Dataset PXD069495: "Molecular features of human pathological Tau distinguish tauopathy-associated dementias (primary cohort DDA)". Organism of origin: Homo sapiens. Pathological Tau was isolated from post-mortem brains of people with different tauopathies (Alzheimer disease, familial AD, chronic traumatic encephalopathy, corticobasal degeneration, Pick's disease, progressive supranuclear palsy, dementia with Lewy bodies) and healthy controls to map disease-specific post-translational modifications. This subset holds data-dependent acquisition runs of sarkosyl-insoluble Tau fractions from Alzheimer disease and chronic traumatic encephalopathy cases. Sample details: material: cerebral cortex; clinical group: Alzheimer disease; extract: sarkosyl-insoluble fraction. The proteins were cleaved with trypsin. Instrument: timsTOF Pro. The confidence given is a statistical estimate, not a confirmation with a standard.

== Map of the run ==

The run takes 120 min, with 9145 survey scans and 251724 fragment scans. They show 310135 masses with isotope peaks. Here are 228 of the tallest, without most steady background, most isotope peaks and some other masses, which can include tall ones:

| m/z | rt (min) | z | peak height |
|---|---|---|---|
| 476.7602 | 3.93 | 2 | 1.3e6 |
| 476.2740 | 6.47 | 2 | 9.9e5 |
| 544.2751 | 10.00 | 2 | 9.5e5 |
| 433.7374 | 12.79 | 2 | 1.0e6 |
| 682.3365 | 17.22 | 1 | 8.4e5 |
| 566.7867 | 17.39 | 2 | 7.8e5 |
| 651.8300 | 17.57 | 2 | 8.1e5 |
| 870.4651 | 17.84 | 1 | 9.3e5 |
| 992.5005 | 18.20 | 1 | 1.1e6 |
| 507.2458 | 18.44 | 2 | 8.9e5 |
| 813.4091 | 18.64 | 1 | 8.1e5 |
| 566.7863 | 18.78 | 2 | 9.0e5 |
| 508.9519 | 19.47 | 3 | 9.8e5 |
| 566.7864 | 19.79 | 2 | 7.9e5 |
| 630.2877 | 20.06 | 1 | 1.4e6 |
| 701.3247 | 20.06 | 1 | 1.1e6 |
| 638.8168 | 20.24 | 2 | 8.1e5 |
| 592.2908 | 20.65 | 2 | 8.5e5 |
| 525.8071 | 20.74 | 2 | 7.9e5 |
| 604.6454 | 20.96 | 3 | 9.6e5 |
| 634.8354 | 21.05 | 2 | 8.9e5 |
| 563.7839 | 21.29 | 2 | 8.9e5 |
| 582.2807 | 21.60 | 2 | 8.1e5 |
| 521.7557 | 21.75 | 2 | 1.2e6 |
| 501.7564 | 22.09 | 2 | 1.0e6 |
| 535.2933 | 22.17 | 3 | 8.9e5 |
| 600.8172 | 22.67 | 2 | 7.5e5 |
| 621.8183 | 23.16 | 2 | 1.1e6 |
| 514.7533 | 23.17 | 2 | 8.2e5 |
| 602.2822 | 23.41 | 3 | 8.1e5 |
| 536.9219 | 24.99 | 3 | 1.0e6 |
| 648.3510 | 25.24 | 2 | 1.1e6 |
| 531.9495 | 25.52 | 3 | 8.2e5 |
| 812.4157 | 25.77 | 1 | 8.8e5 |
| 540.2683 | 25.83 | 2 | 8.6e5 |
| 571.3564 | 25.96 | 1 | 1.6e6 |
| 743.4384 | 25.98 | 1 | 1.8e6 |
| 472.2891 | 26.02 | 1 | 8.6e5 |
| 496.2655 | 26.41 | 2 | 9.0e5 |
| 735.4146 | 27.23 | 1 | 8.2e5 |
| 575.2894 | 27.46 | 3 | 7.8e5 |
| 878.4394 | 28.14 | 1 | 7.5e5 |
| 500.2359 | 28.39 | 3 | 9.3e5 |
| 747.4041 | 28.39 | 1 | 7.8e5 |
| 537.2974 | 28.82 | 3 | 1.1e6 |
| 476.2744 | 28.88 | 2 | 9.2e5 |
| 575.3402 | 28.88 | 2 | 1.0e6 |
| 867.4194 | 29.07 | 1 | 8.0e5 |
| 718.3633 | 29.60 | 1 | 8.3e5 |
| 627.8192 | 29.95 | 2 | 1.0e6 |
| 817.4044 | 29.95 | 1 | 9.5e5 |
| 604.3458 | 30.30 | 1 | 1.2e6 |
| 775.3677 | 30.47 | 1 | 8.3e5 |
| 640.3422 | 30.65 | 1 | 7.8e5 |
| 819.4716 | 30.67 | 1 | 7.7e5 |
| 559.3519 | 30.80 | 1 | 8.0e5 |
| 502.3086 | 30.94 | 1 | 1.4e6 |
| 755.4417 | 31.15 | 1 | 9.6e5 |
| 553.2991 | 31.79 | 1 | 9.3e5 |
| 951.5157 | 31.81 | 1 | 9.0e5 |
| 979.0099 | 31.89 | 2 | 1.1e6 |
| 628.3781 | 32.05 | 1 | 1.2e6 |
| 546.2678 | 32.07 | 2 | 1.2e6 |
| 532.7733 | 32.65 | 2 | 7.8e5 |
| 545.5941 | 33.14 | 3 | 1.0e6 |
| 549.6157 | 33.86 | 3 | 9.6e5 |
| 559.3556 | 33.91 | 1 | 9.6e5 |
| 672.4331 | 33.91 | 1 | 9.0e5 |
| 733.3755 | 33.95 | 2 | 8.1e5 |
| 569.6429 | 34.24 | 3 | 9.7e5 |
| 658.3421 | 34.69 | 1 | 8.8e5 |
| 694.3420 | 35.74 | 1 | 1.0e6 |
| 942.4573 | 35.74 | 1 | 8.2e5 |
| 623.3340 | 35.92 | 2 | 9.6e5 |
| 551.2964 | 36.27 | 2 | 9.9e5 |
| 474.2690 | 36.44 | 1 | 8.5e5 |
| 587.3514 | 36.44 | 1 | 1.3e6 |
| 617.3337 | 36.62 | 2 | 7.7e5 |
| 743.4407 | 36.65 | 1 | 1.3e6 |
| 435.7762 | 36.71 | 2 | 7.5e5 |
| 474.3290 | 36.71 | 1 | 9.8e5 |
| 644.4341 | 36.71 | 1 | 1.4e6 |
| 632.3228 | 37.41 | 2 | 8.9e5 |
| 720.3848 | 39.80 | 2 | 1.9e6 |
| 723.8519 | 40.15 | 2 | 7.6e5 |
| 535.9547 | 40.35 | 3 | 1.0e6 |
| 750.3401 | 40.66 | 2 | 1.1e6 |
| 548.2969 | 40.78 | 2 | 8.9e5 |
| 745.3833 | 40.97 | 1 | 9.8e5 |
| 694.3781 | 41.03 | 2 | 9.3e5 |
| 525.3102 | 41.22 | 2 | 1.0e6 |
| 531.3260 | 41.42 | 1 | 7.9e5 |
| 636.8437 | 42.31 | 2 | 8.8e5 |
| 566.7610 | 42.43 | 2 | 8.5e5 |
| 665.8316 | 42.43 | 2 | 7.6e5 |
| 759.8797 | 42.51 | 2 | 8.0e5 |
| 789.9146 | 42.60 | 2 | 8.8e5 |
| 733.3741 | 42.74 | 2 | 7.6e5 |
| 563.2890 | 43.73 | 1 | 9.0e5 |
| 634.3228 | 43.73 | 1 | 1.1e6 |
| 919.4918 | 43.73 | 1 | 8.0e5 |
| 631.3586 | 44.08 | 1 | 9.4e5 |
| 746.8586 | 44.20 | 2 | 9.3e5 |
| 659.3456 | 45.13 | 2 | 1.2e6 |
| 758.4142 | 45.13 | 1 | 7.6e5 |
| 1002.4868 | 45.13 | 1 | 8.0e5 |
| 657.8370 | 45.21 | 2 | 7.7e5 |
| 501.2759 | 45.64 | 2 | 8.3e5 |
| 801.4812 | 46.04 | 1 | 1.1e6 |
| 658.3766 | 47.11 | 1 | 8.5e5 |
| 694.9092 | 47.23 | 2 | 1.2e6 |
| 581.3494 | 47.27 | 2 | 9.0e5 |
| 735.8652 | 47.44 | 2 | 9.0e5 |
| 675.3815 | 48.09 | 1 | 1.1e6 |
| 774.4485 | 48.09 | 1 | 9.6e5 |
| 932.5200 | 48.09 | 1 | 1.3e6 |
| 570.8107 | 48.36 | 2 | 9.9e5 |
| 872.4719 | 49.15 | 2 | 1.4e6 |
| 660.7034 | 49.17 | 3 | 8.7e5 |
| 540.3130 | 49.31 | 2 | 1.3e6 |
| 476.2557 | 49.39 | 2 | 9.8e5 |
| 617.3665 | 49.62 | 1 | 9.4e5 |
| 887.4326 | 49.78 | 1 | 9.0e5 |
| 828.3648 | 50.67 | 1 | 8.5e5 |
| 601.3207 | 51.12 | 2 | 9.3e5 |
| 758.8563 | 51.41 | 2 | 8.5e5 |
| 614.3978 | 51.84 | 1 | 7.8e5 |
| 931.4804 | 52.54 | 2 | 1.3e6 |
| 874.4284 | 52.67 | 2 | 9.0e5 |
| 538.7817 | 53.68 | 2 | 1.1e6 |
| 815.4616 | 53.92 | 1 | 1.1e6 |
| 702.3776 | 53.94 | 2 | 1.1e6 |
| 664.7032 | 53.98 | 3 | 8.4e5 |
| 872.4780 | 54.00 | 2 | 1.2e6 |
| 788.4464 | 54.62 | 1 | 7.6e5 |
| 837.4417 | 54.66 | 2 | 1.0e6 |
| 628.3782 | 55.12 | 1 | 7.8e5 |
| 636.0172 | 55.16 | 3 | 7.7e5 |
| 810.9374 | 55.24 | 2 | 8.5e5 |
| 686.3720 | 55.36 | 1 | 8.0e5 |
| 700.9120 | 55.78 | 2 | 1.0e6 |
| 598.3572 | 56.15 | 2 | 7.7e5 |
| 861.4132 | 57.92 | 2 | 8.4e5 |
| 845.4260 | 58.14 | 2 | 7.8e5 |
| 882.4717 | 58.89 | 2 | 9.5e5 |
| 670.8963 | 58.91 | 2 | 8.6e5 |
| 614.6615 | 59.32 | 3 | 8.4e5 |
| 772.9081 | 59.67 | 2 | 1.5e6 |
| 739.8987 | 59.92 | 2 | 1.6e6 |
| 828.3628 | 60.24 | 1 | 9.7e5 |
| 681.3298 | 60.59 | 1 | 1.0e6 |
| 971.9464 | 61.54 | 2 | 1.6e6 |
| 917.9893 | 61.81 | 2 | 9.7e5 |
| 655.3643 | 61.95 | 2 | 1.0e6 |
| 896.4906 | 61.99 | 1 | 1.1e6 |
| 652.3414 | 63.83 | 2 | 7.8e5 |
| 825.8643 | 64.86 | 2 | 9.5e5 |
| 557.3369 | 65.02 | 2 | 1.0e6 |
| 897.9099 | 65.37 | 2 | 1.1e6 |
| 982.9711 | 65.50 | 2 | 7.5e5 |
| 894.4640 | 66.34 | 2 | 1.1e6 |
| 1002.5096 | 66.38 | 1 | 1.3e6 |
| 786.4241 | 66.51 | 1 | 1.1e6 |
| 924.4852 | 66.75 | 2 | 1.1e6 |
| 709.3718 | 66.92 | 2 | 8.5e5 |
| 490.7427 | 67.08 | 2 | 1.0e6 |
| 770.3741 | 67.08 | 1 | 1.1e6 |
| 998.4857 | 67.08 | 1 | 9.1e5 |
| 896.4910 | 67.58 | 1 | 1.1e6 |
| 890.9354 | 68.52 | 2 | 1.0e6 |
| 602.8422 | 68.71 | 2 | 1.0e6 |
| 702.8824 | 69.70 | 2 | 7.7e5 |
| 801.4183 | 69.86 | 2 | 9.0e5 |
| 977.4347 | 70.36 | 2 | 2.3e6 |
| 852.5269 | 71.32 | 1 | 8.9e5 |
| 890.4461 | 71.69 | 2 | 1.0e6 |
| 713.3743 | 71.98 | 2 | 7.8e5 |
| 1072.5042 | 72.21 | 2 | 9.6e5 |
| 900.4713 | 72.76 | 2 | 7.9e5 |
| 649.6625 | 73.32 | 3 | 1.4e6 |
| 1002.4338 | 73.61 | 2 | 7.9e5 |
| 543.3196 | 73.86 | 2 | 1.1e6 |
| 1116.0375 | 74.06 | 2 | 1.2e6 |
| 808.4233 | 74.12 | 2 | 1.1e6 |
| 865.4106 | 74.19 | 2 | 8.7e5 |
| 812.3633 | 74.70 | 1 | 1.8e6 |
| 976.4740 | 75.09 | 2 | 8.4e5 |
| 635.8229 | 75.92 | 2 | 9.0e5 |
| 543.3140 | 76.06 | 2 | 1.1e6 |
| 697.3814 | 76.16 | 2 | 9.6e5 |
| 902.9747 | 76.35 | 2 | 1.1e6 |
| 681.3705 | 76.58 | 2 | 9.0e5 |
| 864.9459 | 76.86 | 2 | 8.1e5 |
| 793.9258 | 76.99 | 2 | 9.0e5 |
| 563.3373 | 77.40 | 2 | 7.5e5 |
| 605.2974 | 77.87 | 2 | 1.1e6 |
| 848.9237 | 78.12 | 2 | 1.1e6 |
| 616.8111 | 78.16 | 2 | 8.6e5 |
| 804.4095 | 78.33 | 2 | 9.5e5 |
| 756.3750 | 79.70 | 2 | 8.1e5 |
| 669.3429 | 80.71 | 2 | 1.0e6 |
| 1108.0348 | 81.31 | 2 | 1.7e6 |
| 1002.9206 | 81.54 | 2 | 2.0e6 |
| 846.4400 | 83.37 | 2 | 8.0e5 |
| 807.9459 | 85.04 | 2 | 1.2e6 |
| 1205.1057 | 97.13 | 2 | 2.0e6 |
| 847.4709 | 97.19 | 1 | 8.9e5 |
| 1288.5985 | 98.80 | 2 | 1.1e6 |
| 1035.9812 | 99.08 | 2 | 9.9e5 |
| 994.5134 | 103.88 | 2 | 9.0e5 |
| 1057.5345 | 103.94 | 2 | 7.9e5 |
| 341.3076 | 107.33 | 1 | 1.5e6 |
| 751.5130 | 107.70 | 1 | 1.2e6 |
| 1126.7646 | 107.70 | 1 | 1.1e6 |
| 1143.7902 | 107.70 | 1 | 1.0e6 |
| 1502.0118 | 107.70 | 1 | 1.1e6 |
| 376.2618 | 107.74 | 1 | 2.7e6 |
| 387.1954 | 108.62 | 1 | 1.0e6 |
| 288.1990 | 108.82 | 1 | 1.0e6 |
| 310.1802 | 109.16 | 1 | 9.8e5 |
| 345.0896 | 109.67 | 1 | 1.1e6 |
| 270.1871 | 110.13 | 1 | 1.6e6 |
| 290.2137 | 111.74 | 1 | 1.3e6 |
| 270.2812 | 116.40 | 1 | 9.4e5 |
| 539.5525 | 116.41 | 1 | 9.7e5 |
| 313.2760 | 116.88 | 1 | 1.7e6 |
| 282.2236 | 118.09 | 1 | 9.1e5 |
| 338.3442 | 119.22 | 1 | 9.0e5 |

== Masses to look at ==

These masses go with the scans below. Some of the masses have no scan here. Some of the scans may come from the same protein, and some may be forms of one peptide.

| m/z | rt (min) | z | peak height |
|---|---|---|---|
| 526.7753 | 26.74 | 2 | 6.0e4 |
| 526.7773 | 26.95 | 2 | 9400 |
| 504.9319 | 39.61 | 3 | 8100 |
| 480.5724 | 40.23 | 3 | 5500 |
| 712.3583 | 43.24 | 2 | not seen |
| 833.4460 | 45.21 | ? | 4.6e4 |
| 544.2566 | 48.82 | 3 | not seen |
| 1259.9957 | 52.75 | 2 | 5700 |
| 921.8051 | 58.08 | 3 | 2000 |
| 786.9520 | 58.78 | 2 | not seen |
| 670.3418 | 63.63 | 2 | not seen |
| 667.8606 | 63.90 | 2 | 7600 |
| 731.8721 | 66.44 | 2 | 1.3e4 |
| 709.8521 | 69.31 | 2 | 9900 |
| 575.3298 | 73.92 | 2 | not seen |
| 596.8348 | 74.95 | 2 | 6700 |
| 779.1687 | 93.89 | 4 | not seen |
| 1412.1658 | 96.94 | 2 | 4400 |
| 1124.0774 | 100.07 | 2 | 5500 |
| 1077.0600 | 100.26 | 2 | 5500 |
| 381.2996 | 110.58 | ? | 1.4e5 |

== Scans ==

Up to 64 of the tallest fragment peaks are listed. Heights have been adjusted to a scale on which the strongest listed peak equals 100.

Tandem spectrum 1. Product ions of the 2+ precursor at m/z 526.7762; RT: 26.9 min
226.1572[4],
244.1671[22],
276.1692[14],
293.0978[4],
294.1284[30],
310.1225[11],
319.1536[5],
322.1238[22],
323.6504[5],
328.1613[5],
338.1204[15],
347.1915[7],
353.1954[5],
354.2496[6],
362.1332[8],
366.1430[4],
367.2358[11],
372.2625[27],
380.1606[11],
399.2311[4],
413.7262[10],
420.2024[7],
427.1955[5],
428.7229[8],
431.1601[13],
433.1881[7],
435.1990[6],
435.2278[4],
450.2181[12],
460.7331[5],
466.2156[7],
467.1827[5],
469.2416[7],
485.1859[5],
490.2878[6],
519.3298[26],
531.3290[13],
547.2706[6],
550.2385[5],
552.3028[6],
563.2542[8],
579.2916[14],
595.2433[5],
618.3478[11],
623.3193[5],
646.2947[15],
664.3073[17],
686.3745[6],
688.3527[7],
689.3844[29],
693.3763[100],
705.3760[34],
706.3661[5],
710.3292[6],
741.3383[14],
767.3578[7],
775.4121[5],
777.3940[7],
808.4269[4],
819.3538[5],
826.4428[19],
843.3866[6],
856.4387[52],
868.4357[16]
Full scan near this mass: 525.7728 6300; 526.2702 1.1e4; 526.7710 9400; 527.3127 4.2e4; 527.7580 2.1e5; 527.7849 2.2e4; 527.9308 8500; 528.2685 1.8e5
Plausible peptides:
#1 PEHAQTLEK (confidence 0.99)
Fragment ions: [(490.29, "y(4)+"), (618.35, "y(5)+"), (689.38, "y(6)+"), (826.44, "y(7)+"), (413.73, "y(7)++"), (435.20, "b(4)+"), (563.25, "b(5)+"), (664.31, "b(6)+"), (777.39, "b(7)+"), (808.43, "y(7)-H2O+"), (469.24, "y(8)-H2O++"), (646.29, "b(6)-H2O+"), (323.65, "b(6)-H2O++")]

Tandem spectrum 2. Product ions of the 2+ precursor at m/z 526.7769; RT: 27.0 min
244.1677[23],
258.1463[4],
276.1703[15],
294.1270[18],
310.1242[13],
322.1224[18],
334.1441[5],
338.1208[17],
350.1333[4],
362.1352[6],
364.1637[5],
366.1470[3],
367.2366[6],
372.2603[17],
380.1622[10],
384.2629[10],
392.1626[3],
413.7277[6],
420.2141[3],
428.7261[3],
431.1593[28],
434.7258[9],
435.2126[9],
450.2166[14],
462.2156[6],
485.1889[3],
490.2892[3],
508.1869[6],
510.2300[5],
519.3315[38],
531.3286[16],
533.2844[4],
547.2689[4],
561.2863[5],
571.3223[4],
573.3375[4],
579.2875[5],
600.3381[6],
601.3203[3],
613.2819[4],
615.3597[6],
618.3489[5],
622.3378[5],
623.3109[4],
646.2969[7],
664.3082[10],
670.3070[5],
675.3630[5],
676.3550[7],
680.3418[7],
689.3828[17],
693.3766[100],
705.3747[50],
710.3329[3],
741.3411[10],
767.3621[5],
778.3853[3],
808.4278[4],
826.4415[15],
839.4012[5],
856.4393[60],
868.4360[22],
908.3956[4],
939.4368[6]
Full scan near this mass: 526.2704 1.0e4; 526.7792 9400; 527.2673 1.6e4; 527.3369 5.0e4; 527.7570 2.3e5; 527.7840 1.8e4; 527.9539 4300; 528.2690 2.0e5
The same precursor as scan 1 and at about the same time. The peaks in common include that scan's b(6)+, y(4)+, y(5)+, y(6)+, y(7)+ and y(7)++.
Plausible peptides:
#1 PEHAQTLEK (confidence 0.90)
Fragment ions: [(490.29, "y(4)+"), (618.35, "y(5)+"), (689.38, "y(6)+"), (826.44, "y(7)+"), (413.73, "y(7)++"), (364.16, "b(3)+"), (664.31, "b(6)+"), (258.15, "y(2)-H2O+"), (600.34, "y(5)-H2O+"), (601.32, "y(5)-NH3+"), (808.43, "y(7)-H2O+"), (646.30, "b(6)-H2O+")]

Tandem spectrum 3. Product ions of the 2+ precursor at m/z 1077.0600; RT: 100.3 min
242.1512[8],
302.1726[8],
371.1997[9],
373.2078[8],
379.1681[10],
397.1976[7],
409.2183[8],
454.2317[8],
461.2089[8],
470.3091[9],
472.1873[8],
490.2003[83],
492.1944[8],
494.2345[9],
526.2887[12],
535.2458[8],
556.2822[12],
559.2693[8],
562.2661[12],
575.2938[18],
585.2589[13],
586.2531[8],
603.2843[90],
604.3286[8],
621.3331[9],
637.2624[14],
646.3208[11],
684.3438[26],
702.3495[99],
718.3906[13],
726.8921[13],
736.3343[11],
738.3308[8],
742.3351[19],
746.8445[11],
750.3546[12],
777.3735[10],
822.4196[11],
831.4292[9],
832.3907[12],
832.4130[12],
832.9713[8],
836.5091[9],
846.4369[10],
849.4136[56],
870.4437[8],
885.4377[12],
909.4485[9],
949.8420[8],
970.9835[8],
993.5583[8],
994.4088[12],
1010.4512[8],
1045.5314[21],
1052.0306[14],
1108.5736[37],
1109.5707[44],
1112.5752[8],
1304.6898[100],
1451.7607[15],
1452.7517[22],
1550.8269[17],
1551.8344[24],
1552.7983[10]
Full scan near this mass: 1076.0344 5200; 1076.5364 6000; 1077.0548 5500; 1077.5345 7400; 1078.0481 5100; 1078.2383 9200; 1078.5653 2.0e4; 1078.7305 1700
Plausible peptides:
#1 TMEQIVFPVPSIC(pam)EFLTK (confidence 0.90)
Fragment ions: [(1108.57, "y(9)+"), (604.33, "y(10)++"), (1304.69, "y(11)+"), (1451.76, "y(12)+"), (1550.83, "y(13)+"), (490.20, "b(4)+"), (603.28, "b(5)+"), (702.35, "b(6)+"), (849.41, "b(7)+"), (1045.53, "b(9)+"), (472.19, "b(4)-H2O+"), (585.26, "b(5)-H2O+"), (586.25, "b(5)-NH3+"), (684.34, "b(6)-H2O+"), (832.39, "b(7)-NH3+"), (242.15, "internal-QI"), (1109.57, "y(9)+ iso1"), (1452.75, "y(12)+ iso1"), (1551.83, "y(13)+ iso1")]

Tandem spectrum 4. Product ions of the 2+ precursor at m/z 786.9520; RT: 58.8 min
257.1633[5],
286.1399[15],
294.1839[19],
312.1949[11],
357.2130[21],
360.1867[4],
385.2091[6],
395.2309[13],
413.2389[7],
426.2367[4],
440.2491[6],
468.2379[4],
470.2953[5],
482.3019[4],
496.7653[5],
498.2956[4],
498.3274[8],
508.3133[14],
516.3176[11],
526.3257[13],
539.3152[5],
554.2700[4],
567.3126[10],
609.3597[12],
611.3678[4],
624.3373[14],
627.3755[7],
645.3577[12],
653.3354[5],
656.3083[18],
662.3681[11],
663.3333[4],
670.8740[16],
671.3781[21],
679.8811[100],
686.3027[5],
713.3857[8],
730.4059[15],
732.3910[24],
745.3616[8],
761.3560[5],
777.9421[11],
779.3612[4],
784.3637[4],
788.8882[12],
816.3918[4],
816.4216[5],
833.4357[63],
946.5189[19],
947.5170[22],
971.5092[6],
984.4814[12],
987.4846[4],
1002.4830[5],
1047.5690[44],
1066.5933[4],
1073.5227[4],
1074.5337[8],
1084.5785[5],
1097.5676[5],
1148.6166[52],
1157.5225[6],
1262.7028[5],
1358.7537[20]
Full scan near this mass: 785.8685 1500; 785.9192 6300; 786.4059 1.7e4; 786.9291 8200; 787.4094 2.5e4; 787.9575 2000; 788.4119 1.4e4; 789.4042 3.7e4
Plausible peptides:
#1 LTPITTLTSEQIQK (confidence 0.99)
Fragment ions: [(516.32, "y(4)+"), (645.36, "y(5)+"), (732.39, "y(6)+"), (833.44, "y(7)+"), (946.52, "y(8)+"), (1047.57, "y(9)+"), (1148.62, "y(10)+"), (1358.75, "y(12)+"), (679.88, "y(12)++"), (730.41, "y(13)++"), (312.19, "b(3)+"), (526.33, "b(5)+"), (627.38, "b(6)+"), (257.16, "y(2)-H2O+"), (670.87, "y(12)-H2O++"), (294.18, "b(3)-H2O+"), (508.31, "b(5)-H2O+"), (609.36, "b(6)-H2O+"), (498.33, "a(5)+"), (777.94, "precursor-H2O++"), (413.24, "internal-TPIT"), (671.38, "y(12)-H2O++ iso1"), (947.52, "y(8)+ iso1")]

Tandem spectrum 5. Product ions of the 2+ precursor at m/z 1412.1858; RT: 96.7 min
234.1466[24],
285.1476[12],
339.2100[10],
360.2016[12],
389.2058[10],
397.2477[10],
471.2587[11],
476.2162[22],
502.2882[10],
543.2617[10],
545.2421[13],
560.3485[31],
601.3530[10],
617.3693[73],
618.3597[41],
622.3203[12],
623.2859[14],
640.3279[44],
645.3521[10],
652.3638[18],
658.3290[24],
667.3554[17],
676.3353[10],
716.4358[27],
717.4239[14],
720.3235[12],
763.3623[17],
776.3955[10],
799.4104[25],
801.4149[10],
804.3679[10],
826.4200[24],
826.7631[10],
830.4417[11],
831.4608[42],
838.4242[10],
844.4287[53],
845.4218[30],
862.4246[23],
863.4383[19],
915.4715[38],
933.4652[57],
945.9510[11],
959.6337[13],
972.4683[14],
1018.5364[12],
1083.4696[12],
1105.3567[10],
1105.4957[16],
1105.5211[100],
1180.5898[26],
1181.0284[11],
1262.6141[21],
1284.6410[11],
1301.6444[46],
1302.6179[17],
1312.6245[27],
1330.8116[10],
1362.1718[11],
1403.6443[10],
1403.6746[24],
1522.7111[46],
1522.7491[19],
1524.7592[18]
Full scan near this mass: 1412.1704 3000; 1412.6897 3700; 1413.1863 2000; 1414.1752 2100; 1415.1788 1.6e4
Plausible peptides:
#1 SITLSC(pam)SVAGDPVPNMYWDVGNLVSK (confidence 0.99)
Fragment ions: [(234.15, "y(2)+"), (560.35, "y(5)+"), (617.37, "y(6)+"), (716.44, "y(7)+"), (831.46, "y(8)+"), (1180.59, "y(10)+"), (1522.75, "y(13)+"), (945.95, "y(17)++"), (502.29, "b(5)+"), (676.34, "b(6)+"), (763.36, "b(7)+"), (862.42, "b(8)+"), (933.47, "b(9)+"), (1105.52, "b(11)+"), (1301.64, "b(13)+"), (397.25, "b(4)-H2O+"), (658.33, "b(6)-H2O+"), (844.43, "b(8)-H2O+"), (915.47, "b(9)-H2O+"), (972.47, "b(10)-H2O+"), (1403.67, "precursor-NH3++"), (476.22, "internal-TLSC(pam)")]

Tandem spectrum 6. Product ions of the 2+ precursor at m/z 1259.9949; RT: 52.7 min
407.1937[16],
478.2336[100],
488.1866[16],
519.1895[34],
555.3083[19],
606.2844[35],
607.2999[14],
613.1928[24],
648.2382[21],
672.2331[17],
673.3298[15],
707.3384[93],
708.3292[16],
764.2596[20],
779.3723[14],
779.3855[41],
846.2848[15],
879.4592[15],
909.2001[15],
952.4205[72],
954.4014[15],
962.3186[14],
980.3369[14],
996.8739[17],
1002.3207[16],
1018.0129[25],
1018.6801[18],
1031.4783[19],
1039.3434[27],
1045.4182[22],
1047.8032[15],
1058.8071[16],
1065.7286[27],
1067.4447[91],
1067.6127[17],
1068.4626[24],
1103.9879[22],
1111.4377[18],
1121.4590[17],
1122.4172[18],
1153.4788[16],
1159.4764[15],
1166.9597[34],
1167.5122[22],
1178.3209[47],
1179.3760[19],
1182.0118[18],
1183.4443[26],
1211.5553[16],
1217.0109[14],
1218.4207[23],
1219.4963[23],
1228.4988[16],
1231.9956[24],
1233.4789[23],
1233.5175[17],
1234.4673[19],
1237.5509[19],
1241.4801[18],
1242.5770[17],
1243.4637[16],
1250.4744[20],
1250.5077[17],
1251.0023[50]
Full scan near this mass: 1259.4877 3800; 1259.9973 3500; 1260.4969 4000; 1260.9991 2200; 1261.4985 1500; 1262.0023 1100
Plausible peptides:
#1 NADMSEDM(ox)QQDAVDC(pam)ATQAMEK at M+1 (confidence 0.30)
#2 NADMSEDM(ox)Q(deam)QDAVDC(pam)ATQAMEK (confidence 0.30)
#3 N(deam)ADMSEDM(ox)QQDAVDC(pam)ATQAMEK (confidence 0.20)
#4 NADMSEDM(ox)QQ(deam)DAVDC(pam)ATQAMEK (confidence 0.05)
Fragment ions (top candidate): [(407.19, "y(3)+"), (478.23, "y(4)+"), (606.28, "y(5)+"), (707.34, "y(6)+"), (952.42, "y(8)+"), (1067.44, "y(9)+"), (1237.55, "y(11)+"), (1166.96, "y(20)++"), (519.19, "b(5)+"), (648.24, "b(6)+"), (1250.47, "precursor-H2O++"), (1251.00, "precursor-NH3++")]

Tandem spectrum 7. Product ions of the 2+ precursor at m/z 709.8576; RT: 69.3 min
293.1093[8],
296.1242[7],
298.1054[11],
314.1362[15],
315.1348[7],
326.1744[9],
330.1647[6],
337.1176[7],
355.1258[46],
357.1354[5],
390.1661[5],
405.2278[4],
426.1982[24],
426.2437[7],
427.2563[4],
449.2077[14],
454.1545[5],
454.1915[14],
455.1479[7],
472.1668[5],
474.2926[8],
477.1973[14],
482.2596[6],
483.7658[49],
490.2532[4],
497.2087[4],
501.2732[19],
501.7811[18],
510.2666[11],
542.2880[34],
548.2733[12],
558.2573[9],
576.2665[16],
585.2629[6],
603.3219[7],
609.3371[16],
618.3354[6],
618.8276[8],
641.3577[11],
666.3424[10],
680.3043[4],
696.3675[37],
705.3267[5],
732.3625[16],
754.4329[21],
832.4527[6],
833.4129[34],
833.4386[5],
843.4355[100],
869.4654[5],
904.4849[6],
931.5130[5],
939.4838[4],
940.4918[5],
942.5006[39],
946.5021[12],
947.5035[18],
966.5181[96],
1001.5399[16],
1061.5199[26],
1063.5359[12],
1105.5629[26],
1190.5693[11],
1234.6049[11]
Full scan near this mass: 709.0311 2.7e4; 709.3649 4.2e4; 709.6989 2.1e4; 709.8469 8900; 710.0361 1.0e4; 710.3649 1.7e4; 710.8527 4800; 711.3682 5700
Plausible peptides:
#1 SPEYVFSVSTFR (confidence 0.99)
Fragment ions: [(510.27, "y(4)+"), (609.34, "y(5)+"), (696.37, "y(6)+"), (843.44, "y(7)+"), (942.50, "y(8)+"), (1105.56, "y(9)+"), (1234.60, "y(10)+"), (666.34, "y(11)++"), (314.14, "b(3)+"), (477.20, "b(4)+"), (576.27, "b(5)+"), (405.23, "y(3)-H2O+"), (296.12, "b(3)-H2O+"), (558.26, "b(5)-H2O+"), (705.33, "b(6)-H2O+"), (548.27, "a(5)+"), (390.17, "internal-PEY")]

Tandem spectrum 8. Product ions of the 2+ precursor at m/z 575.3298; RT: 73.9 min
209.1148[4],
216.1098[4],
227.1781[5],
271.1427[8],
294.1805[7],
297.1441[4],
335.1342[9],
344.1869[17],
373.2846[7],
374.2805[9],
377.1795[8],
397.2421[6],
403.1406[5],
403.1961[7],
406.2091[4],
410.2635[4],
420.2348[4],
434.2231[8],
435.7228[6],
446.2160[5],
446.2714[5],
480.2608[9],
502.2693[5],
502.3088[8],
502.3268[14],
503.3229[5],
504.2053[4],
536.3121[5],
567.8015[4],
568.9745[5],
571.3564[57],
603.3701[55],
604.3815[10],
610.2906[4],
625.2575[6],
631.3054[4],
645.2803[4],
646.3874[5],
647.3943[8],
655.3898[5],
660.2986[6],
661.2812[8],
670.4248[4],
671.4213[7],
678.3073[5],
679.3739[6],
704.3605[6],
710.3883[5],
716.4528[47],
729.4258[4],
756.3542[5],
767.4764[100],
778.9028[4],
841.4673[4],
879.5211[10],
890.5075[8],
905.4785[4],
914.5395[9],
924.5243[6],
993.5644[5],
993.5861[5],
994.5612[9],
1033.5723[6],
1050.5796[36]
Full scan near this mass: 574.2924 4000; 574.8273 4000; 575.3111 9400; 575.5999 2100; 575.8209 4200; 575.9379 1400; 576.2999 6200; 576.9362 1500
Plausible peptides:
#1 VGNYLTELLK (confidence 0.99)
Fragment ions: [(373.28, "y(3)+"), (502.33, "y(4)+"), (603.37, "y(5)+"), (716.45, "y(6)+"), (879.52, "y(7)+"), (993.56, "y(8)+"), (1050.58, "y(9)+"), (271.14, "b(3)+"), (1033.57, "y(9)-NH3+"), (631.31, "b(6)-NH3+"), (335.13, "internal-GNY")]

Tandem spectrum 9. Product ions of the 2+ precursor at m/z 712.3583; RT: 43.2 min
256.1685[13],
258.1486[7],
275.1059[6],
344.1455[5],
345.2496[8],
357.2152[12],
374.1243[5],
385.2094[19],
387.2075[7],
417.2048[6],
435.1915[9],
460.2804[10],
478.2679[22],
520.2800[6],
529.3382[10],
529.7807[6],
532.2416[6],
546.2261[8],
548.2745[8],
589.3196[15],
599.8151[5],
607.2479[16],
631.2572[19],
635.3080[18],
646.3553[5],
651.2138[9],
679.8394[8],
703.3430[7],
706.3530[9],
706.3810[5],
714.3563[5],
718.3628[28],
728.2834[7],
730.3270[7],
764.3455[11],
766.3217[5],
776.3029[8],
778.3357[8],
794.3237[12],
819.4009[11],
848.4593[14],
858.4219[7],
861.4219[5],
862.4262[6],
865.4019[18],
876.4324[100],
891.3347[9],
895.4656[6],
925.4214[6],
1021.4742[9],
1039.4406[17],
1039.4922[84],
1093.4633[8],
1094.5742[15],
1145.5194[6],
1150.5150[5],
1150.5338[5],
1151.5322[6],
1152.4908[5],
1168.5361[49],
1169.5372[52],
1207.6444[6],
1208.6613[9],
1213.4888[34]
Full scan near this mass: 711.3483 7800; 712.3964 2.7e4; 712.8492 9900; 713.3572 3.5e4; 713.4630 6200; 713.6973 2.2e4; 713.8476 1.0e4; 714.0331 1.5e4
Plausible peptides:
#1 AAIEYGTEEDVVK (confidence 0.99)
Fragment ions: [(345.25, "y(3)+"), (460.28, "y(4)+"), (589.32, "y(5)+"), (718.36, "y(6)+"), (819.40, "y(7)+"), (876.43, "y(8)+"), (1039.49, "y(9)+"), (1168.54, "y(10)+"), (256.17, "b(3)+"), (385.21, "b(4)+"), (548.27, "b(5)+"), (706.35, "b(7)+"), (858.42, "y(8)-H2O+"), (1021.47, "y(9)-H2O+"), (1150.53, "y(10)-H2O+"), (1151.53, "y(10)-NH3+"), (357.22, "a(4)+"), (703.34, "precursor-H2O++"), (344.15, "internal-EDV"), (1169.54, "y(10)+ iso1")]
Looks chimeric with: VIC(pam)C(pam)TEDMLEK, 2+, precursor 713.33. Ions: b(3)+ 387.21, y(4)+ 520.28, y(5)+ 635.31, y(6)+ 764.35, y(7)+ 865.40, y(8)+ 1039.44, y(9)+ 1213.49

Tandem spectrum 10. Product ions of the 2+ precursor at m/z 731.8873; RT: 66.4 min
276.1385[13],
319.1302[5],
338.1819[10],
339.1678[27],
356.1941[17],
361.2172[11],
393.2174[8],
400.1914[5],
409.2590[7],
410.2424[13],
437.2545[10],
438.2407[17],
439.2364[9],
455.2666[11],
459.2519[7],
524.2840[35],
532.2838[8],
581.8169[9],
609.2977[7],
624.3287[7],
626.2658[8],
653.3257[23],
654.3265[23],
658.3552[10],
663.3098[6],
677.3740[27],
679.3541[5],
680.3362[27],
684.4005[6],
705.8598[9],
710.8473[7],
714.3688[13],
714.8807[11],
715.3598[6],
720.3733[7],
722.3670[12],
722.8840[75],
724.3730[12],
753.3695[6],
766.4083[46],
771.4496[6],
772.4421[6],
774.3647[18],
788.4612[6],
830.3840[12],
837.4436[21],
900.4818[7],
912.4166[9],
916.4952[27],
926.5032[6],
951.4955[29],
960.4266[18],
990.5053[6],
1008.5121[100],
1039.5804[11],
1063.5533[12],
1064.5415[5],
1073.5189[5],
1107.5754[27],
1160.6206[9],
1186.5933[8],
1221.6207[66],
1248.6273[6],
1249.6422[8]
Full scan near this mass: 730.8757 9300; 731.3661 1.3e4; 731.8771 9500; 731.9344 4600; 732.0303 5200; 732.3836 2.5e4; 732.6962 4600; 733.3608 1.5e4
Plausible peptides:
#1 QINVGNALEYVSR (confidence 0.99)
Fragment ions: [(361.22, "y(3)+"), (524.28, "y(4)+"), (653.33, "y(5)+"), (766.41, "y(6)+"), (837.44, "y(7)+"), (951.50, "y(8)+"), (1008.51, "y(9)+"), (1107.58, "y(10)+"), (1221.62, "y(11)+"), (356.19, "b(3)+"), (455.27, "b(4)+"), (990.51, "y(9)-H2O+"), (338.18, "b(3)-H2O+"), (339.17, "b(3)-NH3+"), (437.25, "b(4)-H2O+"), (438.24, "b(4)-NH3+"), (609.30, "b(6)-NH3+"), (679.35, "b(7)-H2O+"), (680.34, "b(7)-NH3+"), (722.88, "precursor-H2O++")]

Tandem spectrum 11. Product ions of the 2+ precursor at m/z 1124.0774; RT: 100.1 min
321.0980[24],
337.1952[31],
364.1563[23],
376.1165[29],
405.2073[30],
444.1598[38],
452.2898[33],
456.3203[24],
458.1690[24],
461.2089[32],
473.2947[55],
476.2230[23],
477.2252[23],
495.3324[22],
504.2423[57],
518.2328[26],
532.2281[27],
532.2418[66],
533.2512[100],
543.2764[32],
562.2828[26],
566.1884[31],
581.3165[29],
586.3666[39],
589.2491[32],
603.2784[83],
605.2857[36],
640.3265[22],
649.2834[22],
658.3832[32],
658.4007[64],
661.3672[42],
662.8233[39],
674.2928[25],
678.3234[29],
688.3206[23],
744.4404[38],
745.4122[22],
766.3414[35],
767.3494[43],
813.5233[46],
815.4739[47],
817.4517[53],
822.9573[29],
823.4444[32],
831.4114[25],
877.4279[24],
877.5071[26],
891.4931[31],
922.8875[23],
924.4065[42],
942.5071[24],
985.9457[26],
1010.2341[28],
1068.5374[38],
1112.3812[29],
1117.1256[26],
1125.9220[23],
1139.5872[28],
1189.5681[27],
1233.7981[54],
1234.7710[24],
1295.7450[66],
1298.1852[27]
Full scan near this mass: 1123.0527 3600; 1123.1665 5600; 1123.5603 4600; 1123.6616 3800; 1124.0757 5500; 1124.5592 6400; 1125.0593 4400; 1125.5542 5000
Plausible peptides:
#1 LVC(triox)PAAYGEPLQAAASALGAAVR (confidence 0.40)
Fragment ions: [(586.37, "y(6)+"), (744.44, "y(8)+"), (815.47, "y(9)+"), (1295.75, "y(14)+"), (942.51, "y(20)++"), (364.16, "b(3)+"), (461.21, "b(4)+"), (532.24, "b(5)+"), (603.28, "b(6)+"), (766.34, "b(7)+")]

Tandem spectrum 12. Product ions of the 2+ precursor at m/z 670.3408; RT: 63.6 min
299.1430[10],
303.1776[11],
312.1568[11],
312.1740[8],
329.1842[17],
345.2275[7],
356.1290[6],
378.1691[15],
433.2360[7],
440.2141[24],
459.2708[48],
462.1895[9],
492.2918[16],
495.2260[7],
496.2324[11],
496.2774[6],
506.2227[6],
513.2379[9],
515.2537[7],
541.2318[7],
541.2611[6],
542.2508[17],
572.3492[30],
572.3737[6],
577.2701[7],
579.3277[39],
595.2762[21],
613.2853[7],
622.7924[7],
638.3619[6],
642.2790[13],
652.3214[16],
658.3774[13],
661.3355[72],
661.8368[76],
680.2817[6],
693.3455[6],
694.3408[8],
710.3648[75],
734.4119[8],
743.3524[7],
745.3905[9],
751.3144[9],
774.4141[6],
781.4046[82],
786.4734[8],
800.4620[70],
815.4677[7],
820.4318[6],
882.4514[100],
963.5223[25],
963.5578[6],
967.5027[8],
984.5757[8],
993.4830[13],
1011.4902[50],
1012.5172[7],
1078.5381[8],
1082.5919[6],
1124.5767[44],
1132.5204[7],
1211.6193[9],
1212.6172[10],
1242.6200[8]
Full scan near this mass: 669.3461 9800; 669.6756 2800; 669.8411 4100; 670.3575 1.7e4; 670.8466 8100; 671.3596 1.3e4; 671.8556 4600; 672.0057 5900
Plausible peptides:
#1 QSLETAMSFVAR (confidence 0.99)
Fragment ions: [(345.23, "y(3)+"), (492.29, "y(4)+"), (579.33, "y(5)+"), (710.36, "y(6)+"), (781.40, "y(7)+"), (882.45, "y(8)+"), (1011.49, "y(9)+"), (1124.58, "y(10)+"), (1211.62, "y(11)+"), (329.18, "b(3)+"), (693.35, "y(6)-NH3+"), (993.48, "y(9)-H2O+"), (312.16, "b(3)-NH3+"), (440.21, "b(4)-H2O+"), (541.26, "b(5)-H2O+"), (542.25, "b(5)-NH3+"), (613.29, "b(6)-NH3+"), (743.35, "b(7)-H2O+"), (661.34, "precursor-H2O++"), (661.84, "precursor-NH3++"), (1212.62, "y(11)+ iso1")]

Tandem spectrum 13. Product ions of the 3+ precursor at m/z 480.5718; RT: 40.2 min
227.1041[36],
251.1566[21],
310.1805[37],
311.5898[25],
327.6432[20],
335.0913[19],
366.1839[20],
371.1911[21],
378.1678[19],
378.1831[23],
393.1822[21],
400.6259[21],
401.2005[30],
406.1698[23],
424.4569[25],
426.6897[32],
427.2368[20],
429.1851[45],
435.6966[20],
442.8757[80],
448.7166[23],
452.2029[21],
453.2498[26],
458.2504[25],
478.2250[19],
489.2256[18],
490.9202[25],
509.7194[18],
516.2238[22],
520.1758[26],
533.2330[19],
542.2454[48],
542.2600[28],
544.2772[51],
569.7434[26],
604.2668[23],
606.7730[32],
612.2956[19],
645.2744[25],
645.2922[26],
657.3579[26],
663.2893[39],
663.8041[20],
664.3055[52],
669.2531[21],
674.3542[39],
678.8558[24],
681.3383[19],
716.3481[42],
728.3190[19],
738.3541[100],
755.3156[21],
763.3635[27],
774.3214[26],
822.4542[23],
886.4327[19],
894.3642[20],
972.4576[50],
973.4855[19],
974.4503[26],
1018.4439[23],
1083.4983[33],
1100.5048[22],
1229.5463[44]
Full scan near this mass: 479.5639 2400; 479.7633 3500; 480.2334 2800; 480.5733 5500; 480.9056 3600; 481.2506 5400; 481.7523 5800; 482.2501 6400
Plausible peptides:
#1 IPEQSFGHSFYK (confidence 0.99)
Fragment ions: [(310.18, "y(2)+"), (544.28, "y(4)+"), (681.34, "y(5)+"), (738.35, "y(6)+"), (972.46, "y(8)+"), (1100.50, "y(9)+"), (1229.55, "y(10)+"), (663.80, "y(11)++"), (442.88, "y(11)+++"), (448.72, "b(8)++"), (664.31, "y(5)-NH3+"), (478.23, "y(8)-NH3++"), (1083.50, "y(9)-NH3+"), (542.25, "y(9)-NH3++"), (606.77, "y(10)-NH3++"), (429.19, "internal-SFGH")]

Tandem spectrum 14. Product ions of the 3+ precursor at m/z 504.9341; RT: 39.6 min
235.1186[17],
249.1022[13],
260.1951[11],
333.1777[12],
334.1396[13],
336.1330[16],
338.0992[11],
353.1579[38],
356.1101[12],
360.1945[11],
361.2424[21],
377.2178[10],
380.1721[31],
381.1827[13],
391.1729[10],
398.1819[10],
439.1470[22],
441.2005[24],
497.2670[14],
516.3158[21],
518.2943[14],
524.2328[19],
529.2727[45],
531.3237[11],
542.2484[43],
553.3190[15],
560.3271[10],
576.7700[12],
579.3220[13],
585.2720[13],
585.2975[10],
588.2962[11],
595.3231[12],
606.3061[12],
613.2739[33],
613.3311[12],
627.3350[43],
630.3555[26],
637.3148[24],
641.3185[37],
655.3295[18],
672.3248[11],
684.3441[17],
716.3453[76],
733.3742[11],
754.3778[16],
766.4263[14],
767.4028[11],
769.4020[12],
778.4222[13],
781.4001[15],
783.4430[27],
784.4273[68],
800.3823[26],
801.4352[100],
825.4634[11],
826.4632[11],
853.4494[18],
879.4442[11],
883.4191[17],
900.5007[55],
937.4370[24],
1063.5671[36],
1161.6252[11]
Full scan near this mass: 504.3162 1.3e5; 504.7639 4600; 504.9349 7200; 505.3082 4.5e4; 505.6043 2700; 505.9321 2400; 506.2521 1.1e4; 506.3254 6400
Plausible peptides:
#1 SQHPYVLT(-h2o)EDTLK (confidence 0.45)
#2 SQHPYVLTED(-h2o)TLK (confidence 0.25)
#3 SQHPYVLTE(-h2o)DTLK (confidence 0.15)
The site of the modification is ambiguous.
Fragment ions (top candidate): [(260.20, "y(2)+"), (361.24, "y(3)+"), (801.44, "y(7)+"), (900.50, "y(8)+"), (1063.57, "y(9)+"), (353.16, "b(3)+"), (613.27, "b(5)+"), (576.77, "b(10)++"), (588.30, "y(5)-NH3+"), (336.13, "b(3)-NH3+"), (360.19, "internal-PYV"), (398.18, "internal-HPY"), (441.20, "internal-LT(-h2o)ED")]

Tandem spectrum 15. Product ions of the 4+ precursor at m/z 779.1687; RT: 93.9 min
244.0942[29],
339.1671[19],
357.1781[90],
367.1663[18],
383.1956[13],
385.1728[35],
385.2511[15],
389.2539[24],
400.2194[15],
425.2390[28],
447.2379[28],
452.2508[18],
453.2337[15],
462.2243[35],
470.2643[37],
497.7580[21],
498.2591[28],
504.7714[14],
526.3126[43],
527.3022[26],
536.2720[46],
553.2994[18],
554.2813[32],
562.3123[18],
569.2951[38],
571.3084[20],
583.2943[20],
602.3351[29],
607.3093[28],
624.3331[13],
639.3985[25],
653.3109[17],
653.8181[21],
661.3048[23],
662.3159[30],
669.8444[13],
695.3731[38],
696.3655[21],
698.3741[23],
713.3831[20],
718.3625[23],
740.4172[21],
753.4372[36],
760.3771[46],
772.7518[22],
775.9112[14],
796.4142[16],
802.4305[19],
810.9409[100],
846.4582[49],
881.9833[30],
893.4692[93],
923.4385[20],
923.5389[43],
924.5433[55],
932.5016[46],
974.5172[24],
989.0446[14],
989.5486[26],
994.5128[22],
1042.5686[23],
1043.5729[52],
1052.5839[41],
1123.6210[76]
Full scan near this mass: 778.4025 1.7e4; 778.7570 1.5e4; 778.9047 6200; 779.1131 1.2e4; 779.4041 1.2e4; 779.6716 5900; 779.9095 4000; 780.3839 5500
Plausible peptides:
#1 ALSDHHVYLEGTLLKPNMVTPGHAC(pam)PIK at M+1 (confidence 0.90)
Fragment ions: [(602.34, "y(5)+"), (796.41, "y(7)+"), (893.47, "y(8)+"), (447.24, "y(8)++"), (994.51, "y(9)+"), (497.76, "y(9)++"), (669.84, "y(12)++"), (718.36, "y(13)++"), (974.52, "y(18)++"), (661.30, "b(6)+"), (760.38, "b(7)+"), (923.44, "b(8)+"), (462.22, "b(8)++"), (583.29, "b(10)++"), (662.32, "b(12)++"), (653.31, "b(12)-H2O++"), (498.26, "y(9)++ iso1"), (653.82, "b(12)-H2O++ iso1")]
Looks chimeric with: QDLLTAAPASEIAEGLNLHTIR, 3+, precursor 778.42. Ions: b(2)+ 244.09, b(3)+ 357.18, y(3)+ 389.25, b(4)+ 470.26, y(4)+ 526.31, b(5)+ 571.31, y(5)+ 639.40, b(7)+ 713.38, y(6)+ 753.44, y(8)+ 923.54, y(9)+ 1052.58, y(10)+ 1123.62

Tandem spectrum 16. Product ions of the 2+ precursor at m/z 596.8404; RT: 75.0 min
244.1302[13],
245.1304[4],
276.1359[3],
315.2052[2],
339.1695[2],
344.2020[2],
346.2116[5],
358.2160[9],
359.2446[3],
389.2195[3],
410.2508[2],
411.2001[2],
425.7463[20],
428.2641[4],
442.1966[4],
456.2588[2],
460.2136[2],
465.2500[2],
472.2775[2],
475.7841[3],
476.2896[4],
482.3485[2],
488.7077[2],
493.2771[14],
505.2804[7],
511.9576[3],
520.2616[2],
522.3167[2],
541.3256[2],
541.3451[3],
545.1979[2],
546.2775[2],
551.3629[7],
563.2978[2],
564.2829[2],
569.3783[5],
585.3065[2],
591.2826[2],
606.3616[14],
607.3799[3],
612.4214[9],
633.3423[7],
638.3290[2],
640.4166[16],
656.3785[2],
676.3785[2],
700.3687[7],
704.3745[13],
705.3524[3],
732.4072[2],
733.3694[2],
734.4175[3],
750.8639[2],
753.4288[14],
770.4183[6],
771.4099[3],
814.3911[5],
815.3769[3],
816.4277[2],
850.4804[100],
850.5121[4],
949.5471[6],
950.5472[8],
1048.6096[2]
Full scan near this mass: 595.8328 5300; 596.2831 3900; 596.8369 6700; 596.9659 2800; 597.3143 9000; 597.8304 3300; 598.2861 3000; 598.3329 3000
Plausible peptides:
#1 SGVVPFIFQAK (confidence 0.99)
Fragment ions: [(346.21, "y(3)+"), (493.28, "y(4)+"), (606.36, "y(5)+"), (753.43, "y(6)+"), (850.48, "y(7)+"), (425.75, "y(7)++"), (949.55, "y(8)+"), (1048.61, "y(9)+"), (244.13, "b(3)+"), (245.13, "internal-PF"), (276.14, "internal-FQ"), (389.22, "internal-IFQ"), (505.28, "internal-PFIF"), (633.34, "internal-PFIFQ"), (704.37, "internal-PFIFQA")]

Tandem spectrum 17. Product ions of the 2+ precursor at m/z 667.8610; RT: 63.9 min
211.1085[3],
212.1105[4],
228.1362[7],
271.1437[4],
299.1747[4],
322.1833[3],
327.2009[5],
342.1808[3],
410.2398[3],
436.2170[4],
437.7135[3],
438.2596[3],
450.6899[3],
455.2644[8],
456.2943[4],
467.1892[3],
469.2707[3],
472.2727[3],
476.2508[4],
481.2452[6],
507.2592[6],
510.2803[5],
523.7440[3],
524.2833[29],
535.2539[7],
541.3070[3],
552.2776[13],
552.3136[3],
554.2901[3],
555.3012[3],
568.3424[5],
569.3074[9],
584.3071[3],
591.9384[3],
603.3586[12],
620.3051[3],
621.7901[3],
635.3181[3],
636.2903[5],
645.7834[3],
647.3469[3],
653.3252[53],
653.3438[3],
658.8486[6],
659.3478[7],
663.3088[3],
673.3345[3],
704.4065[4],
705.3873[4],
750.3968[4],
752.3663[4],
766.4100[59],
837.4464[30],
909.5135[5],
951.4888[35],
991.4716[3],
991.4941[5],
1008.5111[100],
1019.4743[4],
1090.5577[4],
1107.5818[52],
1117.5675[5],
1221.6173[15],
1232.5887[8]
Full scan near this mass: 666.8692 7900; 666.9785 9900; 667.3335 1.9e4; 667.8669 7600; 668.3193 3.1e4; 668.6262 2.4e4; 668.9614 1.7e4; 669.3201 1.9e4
Against scan 10, this peptide measures about 128.05 Da lighter. Shared peaks include that scan's y(4)+, y(5)+, y(6)+, y(7)+, y(8)+, y(9)+, y(10)+ and y(11)+. Moved by the same mass: scan 10's b(3)+ to 228.14 (b(2)+ here).
Plausible peptides:
#1 INVGNALEYVSR (confidence 0.99)
Fragment ions: [(524.28, "y(4)+"), (653.33, "y(5)+"), (766.41, "y(6)+"), (837.45, "y(7)+"), (951.49, "y(8)+"), (476.25, "y(8)++"), (1008.51, "y(9)+"), (1107.58, "y(10)+"), (554.29, "y(10)++"), (1221.62, "y(11)+"), (228.14, "b(2)+"), (327.20, "b(3)+"), (569.31, "b(6)+"), (507.26, "y(4)-NH3+"), (635.32, "y(5)-H2O+"), (636.29, "y(5)-NH3+"), (991.49, "y(9)-NH3+"), (1090.56, "y(10)-NH3+"), (211.11, "b(2)-NH3+"), (481.25, "b(5)-NH3+"), (552.28, "b(6)-NH3+"), (541.31, "a(6)+"), (658.85, "precursor-H2O++"), (659.35, "precursor-NH3++")]

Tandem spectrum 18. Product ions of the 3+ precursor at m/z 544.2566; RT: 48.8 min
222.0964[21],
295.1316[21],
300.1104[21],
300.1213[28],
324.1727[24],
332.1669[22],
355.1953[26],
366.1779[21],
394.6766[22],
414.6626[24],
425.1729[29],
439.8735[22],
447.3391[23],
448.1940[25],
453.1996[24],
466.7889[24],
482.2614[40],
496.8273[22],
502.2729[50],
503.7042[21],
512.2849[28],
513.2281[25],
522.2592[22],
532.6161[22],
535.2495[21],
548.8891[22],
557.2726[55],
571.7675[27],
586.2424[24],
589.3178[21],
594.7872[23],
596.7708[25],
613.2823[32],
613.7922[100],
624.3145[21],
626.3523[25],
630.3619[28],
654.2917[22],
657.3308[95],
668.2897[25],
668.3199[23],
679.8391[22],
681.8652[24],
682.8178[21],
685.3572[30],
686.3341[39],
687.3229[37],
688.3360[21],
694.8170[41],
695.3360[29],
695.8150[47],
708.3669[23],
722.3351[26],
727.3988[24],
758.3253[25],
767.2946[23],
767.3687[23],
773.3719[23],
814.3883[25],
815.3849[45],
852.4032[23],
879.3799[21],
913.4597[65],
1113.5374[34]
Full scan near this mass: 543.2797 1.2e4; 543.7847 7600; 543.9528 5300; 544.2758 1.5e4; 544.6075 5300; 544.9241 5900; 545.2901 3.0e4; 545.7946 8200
Plausible peptides:
#1 GEMSLAEVQC(pam)HLDK (confidence 0.90)
Fragment ions: [(512.28, "y(4)+"), (686.33, "y(5)+"), (814.39, "y(6)+"), (913.46, "y(7)+"), (1113.54, "y(9)+"), (557.27, "y(9)++"), (657.33, "y(11)++"), (668.32, "y(5)-H2O+")]

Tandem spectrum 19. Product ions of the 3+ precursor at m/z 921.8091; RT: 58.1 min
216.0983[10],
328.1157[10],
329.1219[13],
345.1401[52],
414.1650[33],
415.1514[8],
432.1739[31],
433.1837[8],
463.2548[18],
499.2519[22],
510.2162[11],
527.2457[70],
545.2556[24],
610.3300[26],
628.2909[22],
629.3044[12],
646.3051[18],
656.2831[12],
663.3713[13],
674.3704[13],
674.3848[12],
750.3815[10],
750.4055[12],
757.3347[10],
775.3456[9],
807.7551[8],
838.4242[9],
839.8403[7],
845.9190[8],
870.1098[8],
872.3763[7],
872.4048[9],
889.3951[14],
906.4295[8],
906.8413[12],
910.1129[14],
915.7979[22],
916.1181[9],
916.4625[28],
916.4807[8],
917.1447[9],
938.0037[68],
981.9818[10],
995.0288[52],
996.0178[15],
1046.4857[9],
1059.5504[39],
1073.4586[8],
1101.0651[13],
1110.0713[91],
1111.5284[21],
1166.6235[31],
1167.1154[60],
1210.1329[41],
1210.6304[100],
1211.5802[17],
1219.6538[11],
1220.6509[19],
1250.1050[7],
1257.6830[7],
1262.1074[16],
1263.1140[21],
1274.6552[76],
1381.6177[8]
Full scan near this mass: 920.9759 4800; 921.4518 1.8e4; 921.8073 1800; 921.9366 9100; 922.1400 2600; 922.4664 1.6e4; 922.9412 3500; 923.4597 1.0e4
Plausible peptides:
#1 SQESLTENPSETLKPATSISSISQTK (confidence 0.99)
Fragment ions: [(463.25, "y(4)+"), (663.37, "y(6)+"), (750.41, "y(7)+"), (1219.65, "y(12)+"), (610.33, "y(12)++"), (674.37, "y(13)++"), (938.00, "y(18)++"), (995.03, "y(19)++"), (1059.55, "y(20)++"), (1110.07, "y(21)++"), (1166.62, "y(22)++"), (1210.13, "y(23)++"), (1274.66, "y(24)++"), (216.10, "b(2)+"), (345.14, "b(3)+"), (432.17, "b(4)+"), (545.26, "b(5)+"), (646.31, "b(6)+"), (775.35, "b(7)+"), (889.40, "b(8)+"), (1073.46, "b(10)+"), (1101.07, "y(21)-H2O++"), (328.12, "b(3)-NH3+"), (414.17, "b(4)-H2O+"), (415.15, "b(4)-NH3+"), (527.25, "b(5)-H2O+"), (628.29, "b(6)-H2O+"), (757.33, "b(7)-H2O+"), (872.38, "b(8)-NH3+"), (1250.11, "b(24)-NH3++"), (915.80, "precursor-H2O+++"), (916.12, "precursor-NH3+++"), (1167.12, "y(22)++ iso1"), (1210.63, "y(23)++ iso1")]

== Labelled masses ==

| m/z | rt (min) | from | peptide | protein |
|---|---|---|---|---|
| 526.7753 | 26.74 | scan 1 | PEHAQTLEK | F8A1 |
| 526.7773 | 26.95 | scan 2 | PEHAQTLEK | F8A1 |
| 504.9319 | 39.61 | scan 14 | SQHPYVLT(-h2o)EDTLK (site uncertain) | COL6A3 |
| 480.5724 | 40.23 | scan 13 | IPEQSFGHSFYK | NBEA |
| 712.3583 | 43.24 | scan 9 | AAIEYGTEEDVVK | NBEA |
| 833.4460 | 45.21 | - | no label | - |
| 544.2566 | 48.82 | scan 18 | GEMSLAEVQC(pam)HLDK | ITPR1 |
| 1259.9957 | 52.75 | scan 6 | NADMSEDM(ox)QQDAVDC(pam)ATQAMEK at M+1 (modification uncertain) | DYNLL2 |
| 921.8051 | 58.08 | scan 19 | SQESLTENPSETLKPATSISSISQTK | NBEA |
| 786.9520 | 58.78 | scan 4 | LTPITTLTSEQIQK | COL6A3 |
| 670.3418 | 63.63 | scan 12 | QSLETAMSFVAR | COL6A3 |
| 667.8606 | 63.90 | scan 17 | INVGNALEYVSR | COL6A3 |
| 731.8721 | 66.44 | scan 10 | QINVGNALEYVSR | COL6A3 |
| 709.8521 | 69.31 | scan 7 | SPEYVFSVSTFR | COL6A3 |
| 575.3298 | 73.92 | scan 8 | VGNYLTELLK | ETNPPL |
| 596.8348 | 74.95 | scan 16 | SGVVPFIFQAK | COL6A3 |
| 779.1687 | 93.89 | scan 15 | ALSDHHVYLEGTLLKPNMVTPGHAC(pam)PIK at M+1 | ALDOC |
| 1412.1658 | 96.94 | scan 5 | SITLSC(pam)SVAGDPVPNMYWDVGNLVSK | NTRK2 |
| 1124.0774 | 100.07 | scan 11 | LVC(triox)PAAYGEPLQAAASALGAAVR (only a guess) | F8A1, if the peptide is right |
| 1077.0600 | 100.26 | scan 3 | TMEQIVFPVPSIC(pam)EFLTK | ITPR1 |
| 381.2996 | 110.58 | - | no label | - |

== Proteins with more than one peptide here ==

- Scans 3 and 18: 2 peptides of Inositol 1,4,5-trisphosphate-gated calcium channel ITPR1 (ITPR1, Q14643). These scans cover residues 1796-1809 and 2212-2229 of its 2758 residues.
- Scans 4, 7, 10, 12, 14, 16 and 17: 7 peptides of Collagen alpha-3(VI) chain (COL6A3, P12111). These scans cover residues 966-976, 1309-1321, 1384-1395, 1405-1418, 1919-1931 and 2485-2496 of its 3177 residues.
- Scans 9, 13 and 19: 3 peptides of Neurobeachin (NBEA, Q8NFP9). These scans cover residues 1631-1642, 1714-1739 and 2097-2109 of its 2946 residues.